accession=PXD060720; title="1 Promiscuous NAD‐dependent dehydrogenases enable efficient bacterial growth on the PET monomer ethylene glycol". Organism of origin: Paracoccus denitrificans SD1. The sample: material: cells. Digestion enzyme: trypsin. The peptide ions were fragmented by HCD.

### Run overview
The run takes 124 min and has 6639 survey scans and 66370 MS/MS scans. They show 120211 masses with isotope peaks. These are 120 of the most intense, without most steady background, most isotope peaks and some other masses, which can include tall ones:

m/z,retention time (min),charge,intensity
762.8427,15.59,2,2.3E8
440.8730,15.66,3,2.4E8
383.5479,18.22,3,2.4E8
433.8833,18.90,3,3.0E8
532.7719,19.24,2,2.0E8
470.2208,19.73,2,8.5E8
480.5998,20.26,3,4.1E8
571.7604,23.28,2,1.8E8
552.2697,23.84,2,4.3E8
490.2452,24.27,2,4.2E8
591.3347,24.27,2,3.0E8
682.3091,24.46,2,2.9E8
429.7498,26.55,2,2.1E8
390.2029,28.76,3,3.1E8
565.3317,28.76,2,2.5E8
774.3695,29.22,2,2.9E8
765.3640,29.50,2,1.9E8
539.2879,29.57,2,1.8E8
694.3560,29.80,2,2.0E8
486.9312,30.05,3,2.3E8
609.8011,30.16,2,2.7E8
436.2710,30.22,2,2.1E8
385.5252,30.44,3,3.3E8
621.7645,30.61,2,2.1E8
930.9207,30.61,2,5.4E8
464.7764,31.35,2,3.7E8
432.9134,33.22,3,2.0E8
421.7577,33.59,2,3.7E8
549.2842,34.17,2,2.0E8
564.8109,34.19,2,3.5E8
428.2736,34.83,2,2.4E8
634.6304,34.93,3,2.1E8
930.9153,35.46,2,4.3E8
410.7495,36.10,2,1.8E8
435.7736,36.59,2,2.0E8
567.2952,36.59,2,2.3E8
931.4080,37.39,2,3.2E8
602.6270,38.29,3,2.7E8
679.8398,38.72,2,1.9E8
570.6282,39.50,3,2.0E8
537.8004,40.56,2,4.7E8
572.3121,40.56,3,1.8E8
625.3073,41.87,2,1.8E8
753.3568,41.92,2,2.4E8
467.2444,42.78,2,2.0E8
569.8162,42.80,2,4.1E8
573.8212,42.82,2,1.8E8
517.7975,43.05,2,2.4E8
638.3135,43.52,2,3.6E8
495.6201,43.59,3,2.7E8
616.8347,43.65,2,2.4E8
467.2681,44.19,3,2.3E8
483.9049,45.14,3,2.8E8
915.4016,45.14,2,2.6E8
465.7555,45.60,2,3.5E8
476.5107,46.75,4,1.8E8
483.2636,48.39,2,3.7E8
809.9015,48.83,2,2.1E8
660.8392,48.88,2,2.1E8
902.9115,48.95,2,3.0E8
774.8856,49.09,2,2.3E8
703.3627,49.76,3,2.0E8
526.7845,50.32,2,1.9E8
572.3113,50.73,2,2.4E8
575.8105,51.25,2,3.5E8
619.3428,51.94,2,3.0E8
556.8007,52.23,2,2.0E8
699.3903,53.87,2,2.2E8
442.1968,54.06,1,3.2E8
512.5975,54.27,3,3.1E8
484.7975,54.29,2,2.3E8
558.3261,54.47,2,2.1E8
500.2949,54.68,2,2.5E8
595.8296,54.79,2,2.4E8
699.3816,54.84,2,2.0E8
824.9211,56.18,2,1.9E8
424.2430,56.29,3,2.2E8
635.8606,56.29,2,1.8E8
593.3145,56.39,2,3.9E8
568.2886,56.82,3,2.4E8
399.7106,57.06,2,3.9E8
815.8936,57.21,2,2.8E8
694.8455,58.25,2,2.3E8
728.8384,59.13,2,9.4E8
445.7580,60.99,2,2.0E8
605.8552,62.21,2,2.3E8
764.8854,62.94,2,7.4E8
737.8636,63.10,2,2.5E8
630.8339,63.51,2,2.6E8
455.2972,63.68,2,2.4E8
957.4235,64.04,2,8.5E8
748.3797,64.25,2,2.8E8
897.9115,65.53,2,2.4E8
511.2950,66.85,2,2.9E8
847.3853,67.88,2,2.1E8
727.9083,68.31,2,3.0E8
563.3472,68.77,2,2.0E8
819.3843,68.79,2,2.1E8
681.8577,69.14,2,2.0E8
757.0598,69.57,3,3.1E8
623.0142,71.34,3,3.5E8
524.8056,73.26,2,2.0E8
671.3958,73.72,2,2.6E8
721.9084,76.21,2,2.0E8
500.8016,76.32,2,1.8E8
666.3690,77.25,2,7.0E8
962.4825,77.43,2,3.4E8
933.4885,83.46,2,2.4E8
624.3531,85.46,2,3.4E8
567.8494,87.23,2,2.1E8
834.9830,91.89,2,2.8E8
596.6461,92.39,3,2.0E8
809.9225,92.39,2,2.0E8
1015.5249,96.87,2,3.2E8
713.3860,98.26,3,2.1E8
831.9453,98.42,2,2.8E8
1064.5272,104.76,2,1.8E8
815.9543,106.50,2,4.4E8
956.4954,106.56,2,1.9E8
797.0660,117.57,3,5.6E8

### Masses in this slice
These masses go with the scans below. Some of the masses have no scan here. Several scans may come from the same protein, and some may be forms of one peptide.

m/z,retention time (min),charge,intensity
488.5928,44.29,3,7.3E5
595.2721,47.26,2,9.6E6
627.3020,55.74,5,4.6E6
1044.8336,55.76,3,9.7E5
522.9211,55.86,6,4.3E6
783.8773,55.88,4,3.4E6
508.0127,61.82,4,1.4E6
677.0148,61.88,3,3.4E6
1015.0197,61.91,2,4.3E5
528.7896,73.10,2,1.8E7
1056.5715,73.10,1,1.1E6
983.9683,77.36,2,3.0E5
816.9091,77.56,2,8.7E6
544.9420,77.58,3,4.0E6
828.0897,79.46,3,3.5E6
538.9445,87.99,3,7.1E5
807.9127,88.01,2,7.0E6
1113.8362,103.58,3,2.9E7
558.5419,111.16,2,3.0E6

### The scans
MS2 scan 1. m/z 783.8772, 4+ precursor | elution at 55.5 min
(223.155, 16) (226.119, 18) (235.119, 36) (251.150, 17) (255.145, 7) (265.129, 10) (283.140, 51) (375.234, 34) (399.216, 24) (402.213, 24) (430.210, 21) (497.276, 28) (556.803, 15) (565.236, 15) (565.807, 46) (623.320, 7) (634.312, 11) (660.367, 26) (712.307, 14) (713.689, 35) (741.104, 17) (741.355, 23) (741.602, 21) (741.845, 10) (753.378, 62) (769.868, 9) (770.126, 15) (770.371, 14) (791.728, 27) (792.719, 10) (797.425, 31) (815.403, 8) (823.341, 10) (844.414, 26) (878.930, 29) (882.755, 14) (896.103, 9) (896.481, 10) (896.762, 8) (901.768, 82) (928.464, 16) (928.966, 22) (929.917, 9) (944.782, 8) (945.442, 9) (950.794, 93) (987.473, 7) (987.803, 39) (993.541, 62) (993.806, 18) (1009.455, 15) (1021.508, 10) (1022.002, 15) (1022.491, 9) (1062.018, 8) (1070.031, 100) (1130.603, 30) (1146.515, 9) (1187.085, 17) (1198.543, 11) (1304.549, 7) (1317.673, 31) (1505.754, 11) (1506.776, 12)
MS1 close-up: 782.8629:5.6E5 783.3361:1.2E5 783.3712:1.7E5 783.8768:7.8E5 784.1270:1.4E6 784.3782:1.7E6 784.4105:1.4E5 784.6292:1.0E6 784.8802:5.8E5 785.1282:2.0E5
Ions assigned: 375.234 y3 | 660.367 y6 | 797.425 y7 | 399.216 y7^2+ | 993.541 y9 | 497.276 y9^2+ | 1130.603 y10 | 565.807 y10^2+ | 623.320 y11^2+ | 1505.754 y13 | 753.378 y13^2+ | 878.930 y16^2+ | 928.464 y17^2+ | 1021.508 y18^2+ | 1070.031 y19^2+ | 713.689 y19^3+ | 1187.085 y21^2+ | 791.728 y21^3+ | 815.403 y22^3+ | 844.414 y23^3+ | 882.755 y24^3+ | 901.768 y25^3+ | 950.794 y26^3+ | 283.140 b3 | 430.210 b4 | 556.803 y10-H2O^2+ | 265.129 b3-H2O | 255.145 a3 | 402.213 a4 | 226.119 int PQ | 235.119 int PH | 634.312 int PWVGGH | 928.966 y17^2+ M+1 | 1022.002 y18^2+ M+1
Proposed sequence: GPQFGDSAPHPWVGGHPYDHPVHGIDISR (secure, 99%)

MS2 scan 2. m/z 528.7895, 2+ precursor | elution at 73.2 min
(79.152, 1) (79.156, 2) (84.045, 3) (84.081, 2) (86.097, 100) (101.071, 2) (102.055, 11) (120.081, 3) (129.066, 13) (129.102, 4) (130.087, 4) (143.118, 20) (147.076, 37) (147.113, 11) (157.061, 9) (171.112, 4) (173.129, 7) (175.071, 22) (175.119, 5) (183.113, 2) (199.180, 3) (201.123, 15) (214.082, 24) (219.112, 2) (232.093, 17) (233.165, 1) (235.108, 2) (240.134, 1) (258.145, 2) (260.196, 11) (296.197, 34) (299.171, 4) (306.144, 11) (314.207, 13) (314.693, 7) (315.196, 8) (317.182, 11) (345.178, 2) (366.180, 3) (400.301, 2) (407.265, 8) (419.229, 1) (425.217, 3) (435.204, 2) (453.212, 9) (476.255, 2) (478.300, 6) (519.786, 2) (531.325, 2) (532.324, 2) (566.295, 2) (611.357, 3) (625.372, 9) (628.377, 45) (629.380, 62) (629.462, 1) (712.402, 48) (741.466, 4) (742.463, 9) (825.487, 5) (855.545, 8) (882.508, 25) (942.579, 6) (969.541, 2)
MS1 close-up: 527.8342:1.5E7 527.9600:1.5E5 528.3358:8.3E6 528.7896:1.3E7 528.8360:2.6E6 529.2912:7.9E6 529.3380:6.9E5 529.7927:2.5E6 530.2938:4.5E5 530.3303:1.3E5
Ions assigned: 147.113 y1 | 260.196 y2 | 407.265 y3 | 478.300 y4 | 625.372 y5 | 712.402 y6 | 825.487 y7 | 882.508 y8 | 969.541 y9 | 175.071 b2 | 232.093 b3 | 345.178 b4 | 129.102 y1-H2O | 130.087 y1-NH3 | 157.061 b2-H2O | 214.082 b3-H2O | 147.076 a2 | 317.182 a4 | 519.786 p-H2O^2+ | 143.118 int GI-CO | 171.112 int GI | 219.112 int FA | 235.108 int SF | 240.134 int SGI-H2O | 258.145 int SGI | 306.144 int SFA | 366.180 int FAF | 419.229 int ISFA | 453.212 int SFAF | 84.081 imm K-NH3 | 86.097 imm L/I | 120.081 imm F
Proposed sequence: SSGISFAFIK (secure, 99%)
Likely also present: LSLLPSGIVR (2+, m/z 527.83): 175.119 y1 | 201.123 b2 | 314.207 b3 | 531.325 y5 | 628.377 y6 | 741.466 y7

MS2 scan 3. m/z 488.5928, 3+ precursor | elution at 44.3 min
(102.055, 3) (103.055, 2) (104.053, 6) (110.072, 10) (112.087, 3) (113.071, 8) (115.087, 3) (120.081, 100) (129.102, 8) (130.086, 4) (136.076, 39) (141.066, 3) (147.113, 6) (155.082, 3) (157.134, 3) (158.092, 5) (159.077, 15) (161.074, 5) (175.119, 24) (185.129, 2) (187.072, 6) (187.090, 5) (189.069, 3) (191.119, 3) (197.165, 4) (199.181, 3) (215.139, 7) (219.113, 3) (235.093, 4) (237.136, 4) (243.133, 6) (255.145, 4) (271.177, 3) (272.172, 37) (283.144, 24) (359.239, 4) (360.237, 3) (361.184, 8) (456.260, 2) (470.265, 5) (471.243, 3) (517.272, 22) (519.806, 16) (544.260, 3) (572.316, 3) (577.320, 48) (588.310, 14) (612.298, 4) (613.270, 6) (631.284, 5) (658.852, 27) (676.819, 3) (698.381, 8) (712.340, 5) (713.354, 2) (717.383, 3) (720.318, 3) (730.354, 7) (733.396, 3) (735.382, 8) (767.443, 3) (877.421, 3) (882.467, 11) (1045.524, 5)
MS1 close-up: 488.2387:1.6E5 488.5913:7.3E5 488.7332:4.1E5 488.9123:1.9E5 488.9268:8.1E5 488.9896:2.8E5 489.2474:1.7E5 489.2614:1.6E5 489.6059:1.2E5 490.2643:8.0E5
Ions assigned: 175.119 y1 | 272.172 y2 | 698.381 y6 | 519.806 y9^2+ | 577.320 y10^2+ | 658.852 y11^2+ | 158.092 y1-NH3 | 255.145 y2-NH3 | 283.144 a2 | 157.134 int AL-CO | 159.077 int DA-CO | 185.129 int AL | 187.072 int DA | 456.260 int DALR | 102.055 imm E | 112.087 imm R-NH3 | 120.081 imm F | 136.076 imm Y
Proposed sequence: FYDALRPTVEPR (secure, 99%)

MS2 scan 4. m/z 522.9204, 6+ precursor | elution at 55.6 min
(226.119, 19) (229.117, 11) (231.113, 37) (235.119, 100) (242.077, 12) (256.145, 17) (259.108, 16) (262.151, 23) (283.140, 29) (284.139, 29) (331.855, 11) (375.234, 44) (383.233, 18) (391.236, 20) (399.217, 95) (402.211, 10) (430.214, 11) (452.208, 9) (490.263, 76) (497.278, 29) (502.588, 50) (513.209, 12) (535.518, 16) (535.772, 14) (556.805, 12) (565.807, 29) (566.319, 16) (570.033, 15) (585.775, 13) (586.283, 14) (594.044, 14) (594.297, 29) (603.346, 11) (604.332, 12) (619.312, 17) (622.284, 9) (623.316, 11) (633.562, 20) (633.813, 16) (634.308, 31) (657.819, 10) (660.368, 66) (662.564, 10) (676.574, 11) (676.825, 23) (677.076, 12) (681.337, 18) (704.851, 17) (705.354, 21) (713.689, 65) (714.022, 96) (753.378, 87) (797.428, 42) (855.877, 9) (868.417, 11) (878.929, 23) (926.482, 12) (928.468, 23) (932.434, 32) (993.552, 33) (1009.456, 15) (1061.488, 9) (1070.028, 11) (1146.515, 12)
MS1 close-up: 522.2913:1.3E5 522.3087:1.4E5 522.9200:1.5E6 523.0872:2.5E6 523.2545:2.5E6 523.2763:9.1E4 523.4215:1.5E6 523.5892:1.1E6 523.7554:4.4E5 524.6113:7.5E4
The same neutral mass as scan 1, at another charge and at about the same time. The peaks in common include that scan's y9^2+, y10^2+, y11^2+, y13^2+, y16^2+, y17^2+, y19^2+ and y19^3+.
Ions assigned: 262.151 y2 | 375.234 y3 | 490.263 y4 | 603.346 y5 | 660.368 y6 | 797.428 y7 | 399.217 y7^2+ | 993.552 y9 | 497.278 y9^2+ | 331.855 y9^3+ | 565.807 y10^2+ | 623.316 y11^2+ | 704.851 y12^2+ | 753.378 y13^2+ | 502.588 y13^3+ | 878.929 y16^2+ | 586.283 y16^3+ | 928.468 y17^2+ | 619.312 y17^3+ | 681.337 y18^3+ | 1070.028 y19^2+ | 713.689 y19^3+ | 283.140 b3 | 556.805 y10-H2O^2+ | 226.119 int PQ | 229.117 int ID | 235.119 int PH | 256.145 int PW-CO | 284.139 int PW | 513.209 int HPYD | 634.308 int PWVGGH | 705.354 y12^2+ M+1 | 714.022 y19^3+ M+1
Proposed sequence: GPQFGDSAPHPWVGGHPYDHPVHGIDISR (secure, 99%)

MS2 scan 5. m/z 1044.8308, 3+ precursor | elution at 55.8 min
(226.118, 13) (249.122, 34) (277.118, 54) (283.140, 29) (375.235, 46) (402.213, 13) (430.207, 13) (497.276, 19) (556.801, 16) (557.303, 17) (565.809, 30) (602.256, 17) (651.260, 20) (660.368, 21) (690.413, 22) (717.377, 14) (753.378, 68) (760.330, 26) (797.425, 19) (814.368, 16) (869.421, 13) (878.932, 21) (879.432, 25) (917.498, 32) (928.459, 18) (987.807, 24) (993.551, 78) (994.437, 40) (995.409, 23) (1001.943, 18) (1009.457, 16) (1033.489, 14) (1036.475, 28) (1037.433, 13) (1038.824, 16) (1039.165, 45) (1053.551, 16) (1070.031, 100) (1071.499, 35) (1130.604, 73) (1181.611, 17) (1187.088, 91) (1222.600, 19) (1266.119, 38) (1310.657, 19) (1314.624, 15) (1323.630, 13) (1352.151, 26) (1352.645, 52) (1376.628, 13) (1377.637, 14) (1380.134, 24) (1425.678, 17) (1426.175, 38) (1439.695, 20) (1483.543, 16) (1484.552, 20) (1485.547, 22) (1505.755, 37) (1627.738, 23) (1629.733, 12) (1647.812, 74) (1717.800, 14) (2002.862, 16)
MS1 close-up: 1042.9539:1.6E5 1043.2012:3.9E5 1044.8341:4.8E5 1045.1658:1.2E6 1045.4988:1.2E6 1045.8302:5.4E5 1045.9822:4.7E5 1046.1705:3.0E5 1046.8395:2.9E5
The same neutral mass as scan 4, in a different charge state and at about the same time. Recurring here: that scan's y7, y9, y9^2+, y10^2+, y13^2+, y16^2+, y17^2+ and y19^2+.
Ions assigned: 375.235 y3 | 660.368 y6 | 797.425 y7 | 993.551 y9 | 497.276 y9^2+ | 1130.604 y10 | 565.809 y10^2+ | 1505.755 y13 | 753.378 y13^2+ | 878.932 y16^2+ | 928.459 y17^2+ | 1070.031 y19^2+ | 1187.088 y21^2+ | 1222.600 y22^2+ | 1266.119 y23^2+ | 1323.630 y24^2+ | 1352.151 y25^2+ | 1425.678 y26^2+ | 283.140 b3 | 430.207 b4 | 602.256 b6 | 760.330 b8 | 994.437 b10 | 1376.628 b13 | 1627.738 b16 | 814.368 b16^2+ | 2002.862 b19 | 1001.943 b19^2+ | 556.801 y10-H2O^2+ | 1314.624 y24-H2O^2+ | 402.213 a4 | 1038.824 p-H2O^3+ | 1039.165 p-NH3^3+ | 226.118 int PQ | 557.303 y10-H2O^2+ M+1 | 879.432 y16^2+ M+1 | 1352.645 y25^2+ M+1 | 1377.637 b13 M+1 | 1426.175 y26^2+ M+1
Proposed sequence: GPQFGDSAPHPWVGGHPYDHPVHGIDISR (secure, 99%)

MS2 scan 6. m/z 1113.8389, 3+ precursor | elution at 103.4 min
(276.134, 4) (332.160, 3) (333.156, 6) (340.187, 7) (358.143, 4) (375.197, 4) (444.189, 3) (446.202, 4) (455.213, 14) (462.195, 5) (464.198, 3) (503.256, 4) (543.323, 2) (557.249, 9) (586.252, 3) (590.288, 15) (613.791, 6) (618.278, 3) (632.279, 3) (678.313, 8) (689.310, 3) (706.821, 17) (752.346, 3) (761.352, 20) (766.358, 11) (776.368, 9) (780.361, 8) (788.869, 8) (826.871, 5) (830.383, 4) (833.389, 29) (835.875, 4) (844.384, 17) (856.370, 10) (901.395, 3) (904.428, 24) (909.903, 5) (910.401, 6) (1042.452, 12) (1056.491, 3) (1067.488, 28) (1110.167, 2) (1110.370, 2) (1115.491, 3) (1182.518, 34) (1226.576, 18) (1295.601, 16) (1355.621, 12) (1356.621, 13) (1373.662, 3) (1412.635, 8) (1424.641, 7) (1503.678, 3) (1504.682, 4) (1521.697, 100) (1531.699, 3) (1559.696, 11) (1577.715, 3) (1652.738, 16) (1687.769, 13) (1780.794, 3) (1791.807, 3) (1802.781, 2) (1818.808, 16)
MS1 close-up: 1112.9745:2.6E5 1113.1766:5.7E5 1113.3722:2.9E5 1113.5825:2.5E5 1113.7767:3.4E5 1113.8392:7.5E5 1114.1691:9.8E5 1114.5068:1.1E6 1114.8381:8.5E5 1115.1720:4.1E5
Ions assigned: -
Proposed sequence: no confident match

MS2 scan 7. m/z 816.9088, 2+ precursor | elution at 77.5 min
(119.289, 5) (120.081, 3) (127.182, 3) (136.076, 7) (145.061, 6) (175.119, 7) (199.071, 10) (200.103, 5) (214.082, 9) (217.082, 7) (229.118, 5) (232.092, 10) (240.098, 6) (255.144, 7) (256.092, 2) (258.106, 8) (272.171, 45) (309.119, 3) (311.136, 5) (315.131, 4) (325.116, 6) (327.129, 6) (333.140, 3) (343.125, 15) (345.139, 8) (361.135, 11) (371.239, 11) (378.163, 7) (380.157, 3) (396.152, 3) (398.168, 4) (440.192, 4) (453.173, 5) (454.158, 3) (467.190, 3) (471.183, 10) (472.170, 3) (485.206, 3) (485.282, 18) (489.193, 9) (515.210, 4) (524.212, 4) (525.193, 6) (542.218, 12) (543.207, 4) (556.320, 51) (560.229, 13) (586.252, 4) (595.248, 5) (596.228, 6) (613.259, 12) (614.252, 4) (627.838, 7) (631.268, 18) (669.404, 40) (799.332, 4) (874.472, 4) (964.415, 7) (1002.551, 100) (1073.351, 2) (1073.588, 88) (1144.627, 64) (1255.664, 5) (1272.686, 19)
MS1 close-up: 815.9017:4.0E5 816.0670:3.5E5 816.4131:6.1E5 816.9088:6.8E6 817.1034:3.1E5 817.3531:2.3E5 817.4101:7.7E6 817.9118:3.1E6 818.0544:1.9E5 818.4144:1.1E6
Ions assigned: 175.119 y1 | 272.171 y2 | 371.239 y3 | 485.282 y4 | 556.320 y5 | 669.404 y6 | 1002.551 y8 | 1073.588 y9 | 1144.627 y10 | 1272.686 y11 | 145.061 b2 | 232.092 b3 | 361.135 b4 | 489.193 b5 | 560.229 b6 | 631.268 b7 | 964.415 b9 | 255.144 y2-NH3 | 1255.664 y11-NH3 | 214.082 b3-H2O | 343.125 b4-H2O | 471.183 b5-H2O | 472.170 b5-NH3 | 542.218 b6-H2O | 543.207 b6-NH3 | 613.259 b7-H2O | 799.332 b8-H2O | 333.140 a4 | 199.071 int SE-H2O | 200.103 int QA | 217.082 int SE | 327.129 int SEQ-H2O | 345.139 int SEQ | 120.081 imm F
Proposed sequence: SGSEQAAWFIANVPR (secure, 99%)

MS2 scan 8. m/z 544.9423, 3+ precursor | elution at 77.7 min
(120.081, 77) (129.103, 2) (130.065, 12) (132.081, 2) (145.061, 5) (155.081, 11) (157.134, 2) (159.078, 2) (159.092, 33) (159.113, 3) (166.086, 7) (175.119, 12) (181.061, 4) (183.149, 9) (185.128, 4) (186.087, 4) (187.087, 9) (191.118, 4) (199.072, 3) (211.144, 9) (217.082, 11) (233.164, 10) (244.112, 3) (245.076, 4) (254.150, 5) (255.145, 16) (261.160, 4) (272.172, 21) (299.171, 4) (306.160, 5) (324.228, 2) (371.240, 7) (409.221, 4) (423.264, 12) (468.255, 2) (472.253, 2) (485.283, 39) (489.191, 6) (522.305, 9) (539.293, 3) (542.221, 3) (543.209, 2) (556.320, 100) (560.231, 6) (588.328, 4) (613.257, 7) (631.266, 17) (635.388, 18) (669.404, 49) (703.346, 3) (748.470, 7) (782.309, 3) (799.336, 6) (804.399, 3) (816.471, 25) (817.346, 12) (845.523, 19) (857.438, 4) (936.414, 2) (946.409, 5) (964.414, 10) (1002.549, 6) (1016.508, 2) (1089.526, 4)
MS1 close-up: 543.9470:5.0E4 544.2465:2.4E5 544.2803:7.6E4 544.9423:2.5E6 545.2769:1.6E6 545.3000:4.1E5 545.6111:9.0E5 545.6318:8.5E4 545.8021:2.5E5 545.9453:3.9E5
The same neutral mass as scan 7, at another charge and at about the same time. The peaks in common include that scan's b9, y1, y2, y3, y4, y5, y6 and y8.
Ions assigned: 175.119 y1 | 272.172 y2 | 371.240 y3 | 485.283 y4 | 556.320 y5 | 669.404 y6 | 816.471 y7 | 1002.549 y8 | 145.061 b2 | 489.191 b5 | 560.231 b6 | 631.266 b7 | 817.346 b8 | 964.414 b9 | 255.145 y2-NH3 | 468.255 y4-NH3 | 539.293 y5-NH3 | 542.221 b6-H2O | 543.209 b6-NH3 | 613.257 b7-H2O | 799.336 b8-H2O | 946.409 b9-H2O | 936.414 a9 | 157.134 int IA-CO | 185.128 int IA | 186.087 int AN | 199.072 int SE-H2O | 217.082 int SE | 233.164 int FI-CO | 261.160 int FI | 299.171 int IAN | 120.081 imm F | 159.092 imm W
Proposed sequence: SGSEQAAWFIANVPR (secure, 99%)

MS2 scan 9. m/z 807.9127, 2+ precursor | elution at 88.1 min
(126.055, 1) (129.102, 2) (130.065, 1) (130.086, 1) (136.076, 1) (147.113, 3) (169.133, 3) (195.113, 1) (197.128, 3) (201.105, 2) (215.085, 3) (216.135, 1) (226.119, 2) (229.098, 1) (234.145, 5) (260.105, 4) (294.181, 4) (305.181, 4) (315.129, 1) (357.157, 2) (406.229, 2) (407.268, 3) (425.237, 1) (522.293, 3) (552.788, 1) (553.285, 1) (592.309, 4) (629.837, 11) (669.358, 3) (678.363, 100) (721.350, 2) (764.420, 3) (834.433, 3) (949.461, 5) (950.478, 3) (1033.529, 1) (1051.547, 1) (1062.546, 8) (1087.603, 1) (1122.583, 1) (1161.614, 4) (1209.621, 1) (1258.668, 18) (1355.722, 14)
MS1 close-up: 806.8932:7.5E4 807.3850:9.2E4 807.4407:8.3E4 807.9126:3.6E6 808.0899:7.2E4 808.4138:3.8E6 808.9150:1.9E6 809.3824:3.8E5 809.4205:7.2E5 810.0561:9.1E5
Ions assigned: 147.113 y1 | 234.145 y2 | 305.181 y3 | 406.229 y4 | 592.309 y5 | 721.350 y6 | 834.433 y7 | 949.461 y8 | 1062.546 y9 | 1161.614 y10 | 1258.668 y11 | 629.837 y11^2+ | 1355.722 y12 | 678.363 y12^2+ | 260.105 b3 | 357.157 b4 | 553.285 b6 | 129.102 y1-H2O | 130.086 y1-NH3 | 216.135 y2-H2O | 669.358 y12-H2O^2+ | 169.133 int PV-CO | 195.113 int PP | 197.128 int PV | 201.105 int MP-CO | 229.098 int MP | 294.181 int PPV | 407.268 int PPVL | 425.237 int PVLD | 522.293 int PPVLD
Proposed sequence: GAMPPVLDLEWTASK (secure, 99%)

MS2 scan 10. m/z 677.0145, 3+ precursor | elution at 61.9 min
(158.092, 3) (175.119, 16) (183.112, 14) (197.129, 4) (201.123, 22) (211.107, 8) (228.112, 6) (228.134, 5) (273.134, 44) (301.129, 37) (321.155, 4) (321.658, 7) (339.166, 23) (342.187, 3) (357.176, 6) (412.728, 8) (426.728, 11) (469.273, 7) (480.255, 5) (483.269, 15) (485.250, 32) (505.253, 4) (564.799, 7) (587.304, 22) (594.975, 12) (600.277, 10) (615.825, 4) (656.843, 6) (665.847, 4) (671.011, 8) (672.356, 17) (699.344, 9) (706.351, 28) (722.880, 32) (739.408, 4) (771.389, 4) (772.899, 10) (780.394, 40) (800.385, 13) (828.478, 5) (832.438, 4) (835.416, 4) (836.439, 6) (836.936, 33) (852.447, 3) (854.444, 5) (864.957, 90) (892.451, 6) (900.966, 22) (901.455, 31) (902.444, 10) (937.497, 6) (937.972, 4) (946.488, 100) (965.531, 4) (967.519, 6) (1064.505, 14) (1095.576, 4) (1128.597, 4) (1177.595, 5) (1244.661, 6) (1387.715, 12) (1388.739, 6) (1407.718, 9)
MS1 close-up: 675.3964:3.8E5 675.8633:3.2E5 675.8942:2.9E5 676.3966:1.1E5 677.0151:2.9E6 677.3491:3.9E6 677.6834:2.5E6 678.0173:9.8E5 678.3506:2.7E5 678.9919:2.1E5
Ions assigned: 175.119 y1 | 485.250 y3 | 600.277 y4 | 699.344 y5 | 800.385 y6 | 1064.505 y8 | 1177.595 y9 | 1387.715 y11 | 836.439 y13^2+ | 864.957 y14^2+ | 946.488 y15^2+ | 301.129 b2 | 321.658 b5^2+ | 852.447 b7 | 426.728 b7^2+ | 965.531 b8 | 483.269 b8^2+ | 1128.597 b9 | 564.799 b9^2+ | 665.847 b11^2+ | 772.899 b13^2+ | 158.092 y1-NH3 | 321.155 y2-NH3 | 937.972 y15-NH3^2+ | 835.416 b7-NH3 | 656.843 b11-H2O^2+ | 273.134 a2 | 671.011 p-H2O^3+ | 183.112 int TV-H2O | 201.123 int TV | 342.187 int GQR | 505.253 int YGQR
Proposed sequence: HYGQRPIIYTTVDFYR (secure, 99%)

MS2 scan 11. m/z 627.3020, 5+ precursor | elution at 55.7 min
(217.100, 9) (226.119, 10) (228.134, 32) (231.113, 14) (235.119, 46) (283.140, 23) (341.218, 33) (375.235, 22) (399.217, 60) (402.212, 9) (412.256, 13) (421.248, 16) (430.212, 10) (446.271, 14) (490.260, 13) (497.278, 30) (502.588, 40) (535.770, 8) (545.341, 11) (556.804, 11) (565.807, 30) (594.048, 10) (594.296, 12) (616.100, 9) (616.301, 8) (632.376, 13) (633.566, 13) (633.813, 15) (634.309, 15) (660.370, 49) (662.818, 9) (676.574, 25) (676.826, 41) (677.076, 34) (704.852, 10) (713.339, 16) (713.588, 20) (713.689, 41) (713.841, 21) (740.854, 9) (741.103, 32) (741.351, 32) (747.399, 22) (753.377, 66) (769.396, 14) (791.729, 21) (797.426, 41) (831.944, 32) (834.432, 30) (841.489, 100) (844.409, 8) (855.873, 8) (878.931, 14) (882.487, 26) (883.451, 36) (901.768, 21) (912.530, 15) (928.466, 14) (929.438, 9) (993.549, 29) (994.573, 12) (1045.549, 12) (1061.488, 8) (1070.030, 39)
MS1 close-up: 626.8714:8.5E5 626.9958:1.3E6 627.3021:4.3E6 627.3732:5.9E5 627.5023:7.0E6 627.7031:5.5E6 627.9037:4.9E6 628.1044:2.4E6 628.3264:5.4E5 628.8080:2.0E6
The same neutral mass as scan 5, in a different charge state and at about the same time. Shared peaks include scan 5's y7, y9, y9^2+, y10^2+, y13^2+, y16^2+, y17^2+ and y19^2+.
Ions assigned: 375.235 y3 | 490.260 y4 | 660.370 y6 | 797.426 y7 | 399.217 y7^2+ | 993.549 y9 | 497.278 y9^2+ | 565.807 y10^2+ | 704.852 y12^2+ | 753.377 y13^2+ | 502.588 y13^3+ | 878.931 y16^2+ | 928.466 y17^2+ | 1070.030 y19^2+ | 713.689 y19^3+ | 791.729 y21^3+ | 844.409 y23^3+ | 901.768 y25^3+ | 283.140 b3 | 430.212 b4 | 556.804 y10-H2O^2+ | 402.212 a4 | 226.119 int PQ | 235.119 int PH | 634.309 int PWVGGH
Proposed sequence: GPQFGDSAPHPWVGGHPYDHPVHGIDISR (secure, 99%)

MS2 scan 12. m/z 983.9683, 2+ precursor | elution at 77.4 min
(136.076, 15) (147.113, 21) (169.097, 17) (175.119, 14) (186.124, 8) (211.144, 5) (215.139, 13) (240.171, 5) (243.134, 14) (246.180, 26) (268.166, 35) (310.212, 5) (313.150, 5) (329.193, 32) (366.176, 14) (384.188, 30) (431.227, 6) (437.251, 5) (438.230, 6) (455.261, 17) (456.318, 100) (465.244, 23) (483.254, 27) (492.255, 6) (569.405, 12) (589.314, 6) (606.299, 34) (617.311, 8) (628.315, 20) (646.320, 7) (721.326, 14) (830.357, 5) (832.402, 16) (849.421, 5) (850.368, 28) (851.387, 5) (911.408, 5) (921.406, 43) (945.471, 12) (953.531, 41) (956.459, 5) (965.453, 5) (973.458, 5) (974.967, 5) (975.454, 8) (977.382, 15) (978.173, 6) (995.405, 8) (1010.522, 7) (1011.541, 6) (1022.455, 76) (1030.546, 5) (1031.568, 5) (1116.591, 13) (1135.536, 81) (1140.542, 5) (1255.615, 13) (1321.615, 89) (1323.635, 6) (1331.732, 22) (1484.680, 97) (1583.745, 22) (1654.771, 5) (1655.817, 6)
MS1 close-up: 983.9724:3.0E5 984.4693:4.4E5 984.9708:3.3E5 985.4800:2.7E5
Ions assigned: 175.119 y1 | 329.193 y3 | 492.255 y4 | 606.299 y5 | 721.326 y6 | 850.368 y7 | 921.406 y8 | 1022.455 y9 | 1135.536 y10 | 1321.615 y11 | 1484.680 y12 | 1583.745 y13 | 1654.771 y14 | 313.150 b4 | 384.188 b5 | 483.254 b6 | 646.320 b7 | 832.402 b8 | 366.176 b5-H2O | 465.244 b6-H2O | 455.261 a6 | 974.967 p-H2O^2+ | 975.454 p-NH3^2+ | 169.097 int PA | 215.139 int LT | 268.166 int PAV | 431.227 int PAVY | 617.311 int PAVYW | 136.076 imm Y
Proposed sequence: AGSPAVYWLTAEDNYPGR (secure, 99%)

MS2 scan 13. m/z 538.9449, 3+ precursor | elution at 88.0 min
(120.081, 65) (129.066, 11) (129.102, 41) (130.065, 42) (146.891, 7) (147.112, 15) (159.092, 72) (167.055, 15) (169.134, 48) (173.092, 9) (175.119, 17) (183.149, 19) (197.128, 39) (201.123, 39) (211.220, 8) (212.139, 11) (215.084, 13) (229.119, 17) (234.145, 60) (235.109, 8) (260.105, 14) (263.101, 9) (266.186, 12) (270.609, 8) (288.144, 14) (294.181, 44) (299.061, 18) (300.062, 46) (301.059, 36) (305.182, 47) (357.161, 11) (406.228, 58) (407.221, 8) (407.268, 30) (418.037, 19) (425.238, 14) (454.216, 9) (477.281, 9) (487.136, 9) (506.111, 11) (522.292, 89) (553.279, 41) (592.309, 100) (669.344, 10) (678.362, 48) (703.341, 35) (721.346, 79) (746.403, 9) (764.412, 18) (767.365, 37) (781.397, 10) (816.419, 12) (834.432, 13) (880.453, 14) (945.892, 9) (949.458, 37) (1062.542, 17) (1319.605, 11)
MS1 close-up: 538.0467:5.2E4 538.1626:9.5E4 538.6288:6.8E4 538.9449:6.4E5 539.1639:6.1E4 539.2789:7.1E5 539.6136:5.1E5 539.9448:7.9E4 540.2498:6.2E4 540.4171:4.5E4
Same neutral mass as scan 9, at another charge and at about the same time. The peaks in common include scan 9's y3, y4, y5, y6, y7, y8, y9 and y12^2+.
Ions assigned: 147.112 y1 | 234.145 y2 | 305.182 y3 | 406.228 y4 | 592.309 y5 | 721.346 y6 | 834.432 y7 | 949.458 y8 | 1062.542 y9 | 678.362 y12^2+ | 129.066 b2 | 260.105 b3 | 357.161 b4 | 454.216 b5 | 553.279 b6 | 781.397 b8 | 129.102 y1-H2O | 288.144 y5-NH3^2+ | 703.341 y6-H2O | 816.419 y7-H2O | 169.134 int PV-CO | 173.092 int TA | 197.128 int PV | 201.123 int LD-CO | 229.119 int LD | 294.181 int PPV | 425.238 int PVLD | 522.292 int PPVLD | 159.092 imm W
Proposed sequence: GAMPPVLDLEWTASK (secure, 99%)

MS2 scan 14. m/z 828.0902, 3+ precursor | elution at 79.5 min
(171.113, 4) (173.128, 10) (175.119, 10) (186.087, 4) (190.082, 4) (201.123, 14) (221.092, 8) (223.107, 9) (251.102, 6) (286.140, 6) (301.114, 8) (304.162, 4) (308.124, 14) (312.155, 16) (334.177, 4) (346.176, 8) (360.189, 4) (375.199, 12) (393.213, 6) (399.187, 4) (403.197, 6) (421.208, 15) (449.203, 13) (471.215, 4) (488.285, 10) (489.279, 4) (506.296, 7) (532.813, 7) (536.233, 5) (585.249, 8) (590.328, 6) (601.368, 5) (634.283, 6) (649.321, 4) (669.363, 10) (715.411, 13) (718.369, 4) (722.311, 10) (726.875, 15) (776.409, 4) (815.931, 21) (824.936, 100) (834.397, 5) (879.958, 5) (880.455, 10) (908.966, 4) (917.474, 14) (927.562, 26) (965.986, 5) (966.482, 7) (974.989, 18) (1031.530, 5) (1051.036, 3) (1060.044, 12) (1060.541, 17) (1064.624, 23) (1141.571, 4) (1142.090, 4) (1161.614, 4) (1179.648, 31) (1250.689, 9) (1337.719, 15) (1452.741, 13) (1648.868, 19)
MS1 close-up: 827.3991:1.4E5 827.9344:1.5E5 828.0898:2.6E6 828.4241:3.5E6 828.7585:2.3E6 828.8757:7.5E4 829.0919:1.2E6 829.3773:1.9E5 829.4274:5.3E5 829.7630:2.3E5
Ions assigned: -
Proposed sequence: no reliable match

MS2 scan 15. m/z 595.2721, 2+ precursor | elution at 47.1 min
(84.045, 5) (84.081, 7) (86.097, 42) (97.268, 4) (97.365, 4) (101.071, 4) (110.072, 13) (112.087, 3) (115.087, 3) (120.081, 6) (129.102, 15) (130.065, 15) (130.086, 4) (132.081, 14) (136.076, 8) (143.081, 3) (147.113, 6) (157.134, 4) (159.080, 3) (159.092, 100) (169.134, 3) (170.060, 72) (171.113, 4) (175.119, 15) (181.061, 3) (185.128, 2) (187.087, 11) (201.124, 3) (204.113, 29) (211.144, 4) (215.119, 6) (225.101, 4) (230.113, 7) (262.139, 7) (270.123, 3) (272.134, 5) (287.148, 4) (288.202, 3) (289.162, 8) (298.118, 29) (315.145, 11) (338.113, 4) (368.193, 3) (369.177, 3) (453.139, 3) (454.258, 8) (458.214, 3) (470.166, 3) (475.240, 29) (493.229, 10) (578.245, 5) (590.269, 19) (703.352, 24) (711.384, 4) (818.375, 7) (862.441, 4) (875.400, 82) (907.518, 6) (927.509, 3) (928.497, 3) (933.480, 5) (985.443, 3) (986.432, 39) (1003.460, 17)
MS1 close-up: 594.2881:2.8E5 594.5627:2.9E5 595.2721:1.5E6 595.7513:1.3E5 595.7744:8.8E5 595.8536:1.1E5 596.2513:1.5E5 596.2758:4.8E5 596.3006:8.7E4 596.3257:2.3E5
Ions assigned: 175.119 y1 | 289.162 y2 | 475.240 y3 | 590.269 y4 | 703.352 y5 | 818.375 y6 | 875.400 y7 | 1003.460 y8 | 315.145 b2 | 272.134 y2-NH3 | 458.214 y3-NH3 | 985.443 y8-H2O | 986.432 y8-NH3 | 493.229 y8-H2O^2+ | 298.118 b2-NH3 | 470.166 b4-NH3 | 287.148 a2 | 84.045 imm Q-NH3 | 86.097 imm L/I | 101.071 imm Q | 112.087 imm R-NH3 | 159.092 imm W
Proposed sequence: WQGDIDWNR (secure, 99%)

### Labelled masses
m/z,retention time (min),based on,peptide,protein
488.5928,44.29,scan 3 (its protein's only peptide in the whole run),FYDALRPTVEPR,GSCFA domain-containing protein (A1B3U8) (rests on one peptide)
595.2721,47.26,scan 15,WQGDIDWNR,"Glycoside hydrolase, family 25 (A1B433)"
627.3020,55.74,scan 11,GPQFGDSAPHPWVGGHPYDHPVHGIDISR,"Glycoside hydrolase, family 25 (A1B433)"
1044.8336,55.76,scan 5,GPQFGDSAPHPWVGGHPYDHPVHGIDISR,"Glycoside hydrolase, family 25 (A1B433)"
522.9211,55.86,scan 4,GPQFGDSAPHPWVGGHPYDHPVHGIDISR,"Glycoside hydrolase, family 25 (A1B433)"
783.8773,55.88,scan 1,GPQFGDSAPHPWVGGHPYDHPVHGIDISR,"Glycoside hydrolase, family 25 (A1B433)"
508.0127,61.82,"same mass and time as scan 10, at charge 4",HYGQRPIIYTTVDFYR,"Glycoside hydrolase, family 25 (A1B433)"
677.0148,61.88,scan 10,HYGQRPIIYTTVDFYR,"Glycoside hydrolase, family 25 (A1B433)"
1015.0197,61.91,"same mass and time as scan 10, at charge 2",HYGQRPIIYTTVDFYR,"Glycoside hydrolase, family 25 (A1B433)"
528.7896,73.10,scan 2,SSGISFAFIK,"Glycoside hydrolase, family 25 (A1B433)"
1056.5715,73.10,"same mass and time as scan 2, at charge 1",SSGISFAFIK,"Glycoside hydrolase, family 25 (A1B433)"
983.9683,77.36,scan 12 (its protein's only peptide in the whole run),AGSPAVYWLTAEDNYPGR,GCN5-related N-acetyltransferase (A1AZG7) (rests on one peptide)
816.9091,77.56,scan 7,SGSEQAAWFIANVPR,"Glycoside hydrolase, family 25 (A1B433)"
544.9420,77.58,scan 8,SGSEQAAWFIANVPR,"Glycoside hydrolase, family 25 (A1B433)"
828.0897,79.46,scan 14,unknown,-
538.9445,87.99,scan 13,GAMPPVLDLEWTASK,"Glycoside hydrolase, family 25 (A1B433)"
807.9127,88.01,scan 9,GAMPPVLDLEWTASK,"Glycoside hydrolase, family 25 (A1B433)"
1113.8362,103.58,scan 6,unknown,-
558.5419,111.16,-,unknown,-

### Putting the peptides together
- Scans 1, 2, 4, 5, 7, 8, 9, 10, 11, 13 and 15: 6 peptides of Glycoside hydrolase, family 25 (Pden_2185, A1B433). These scans cover residues 35-72, 75-84, 121-135, 138-152 and 177-192 of its 260 residues.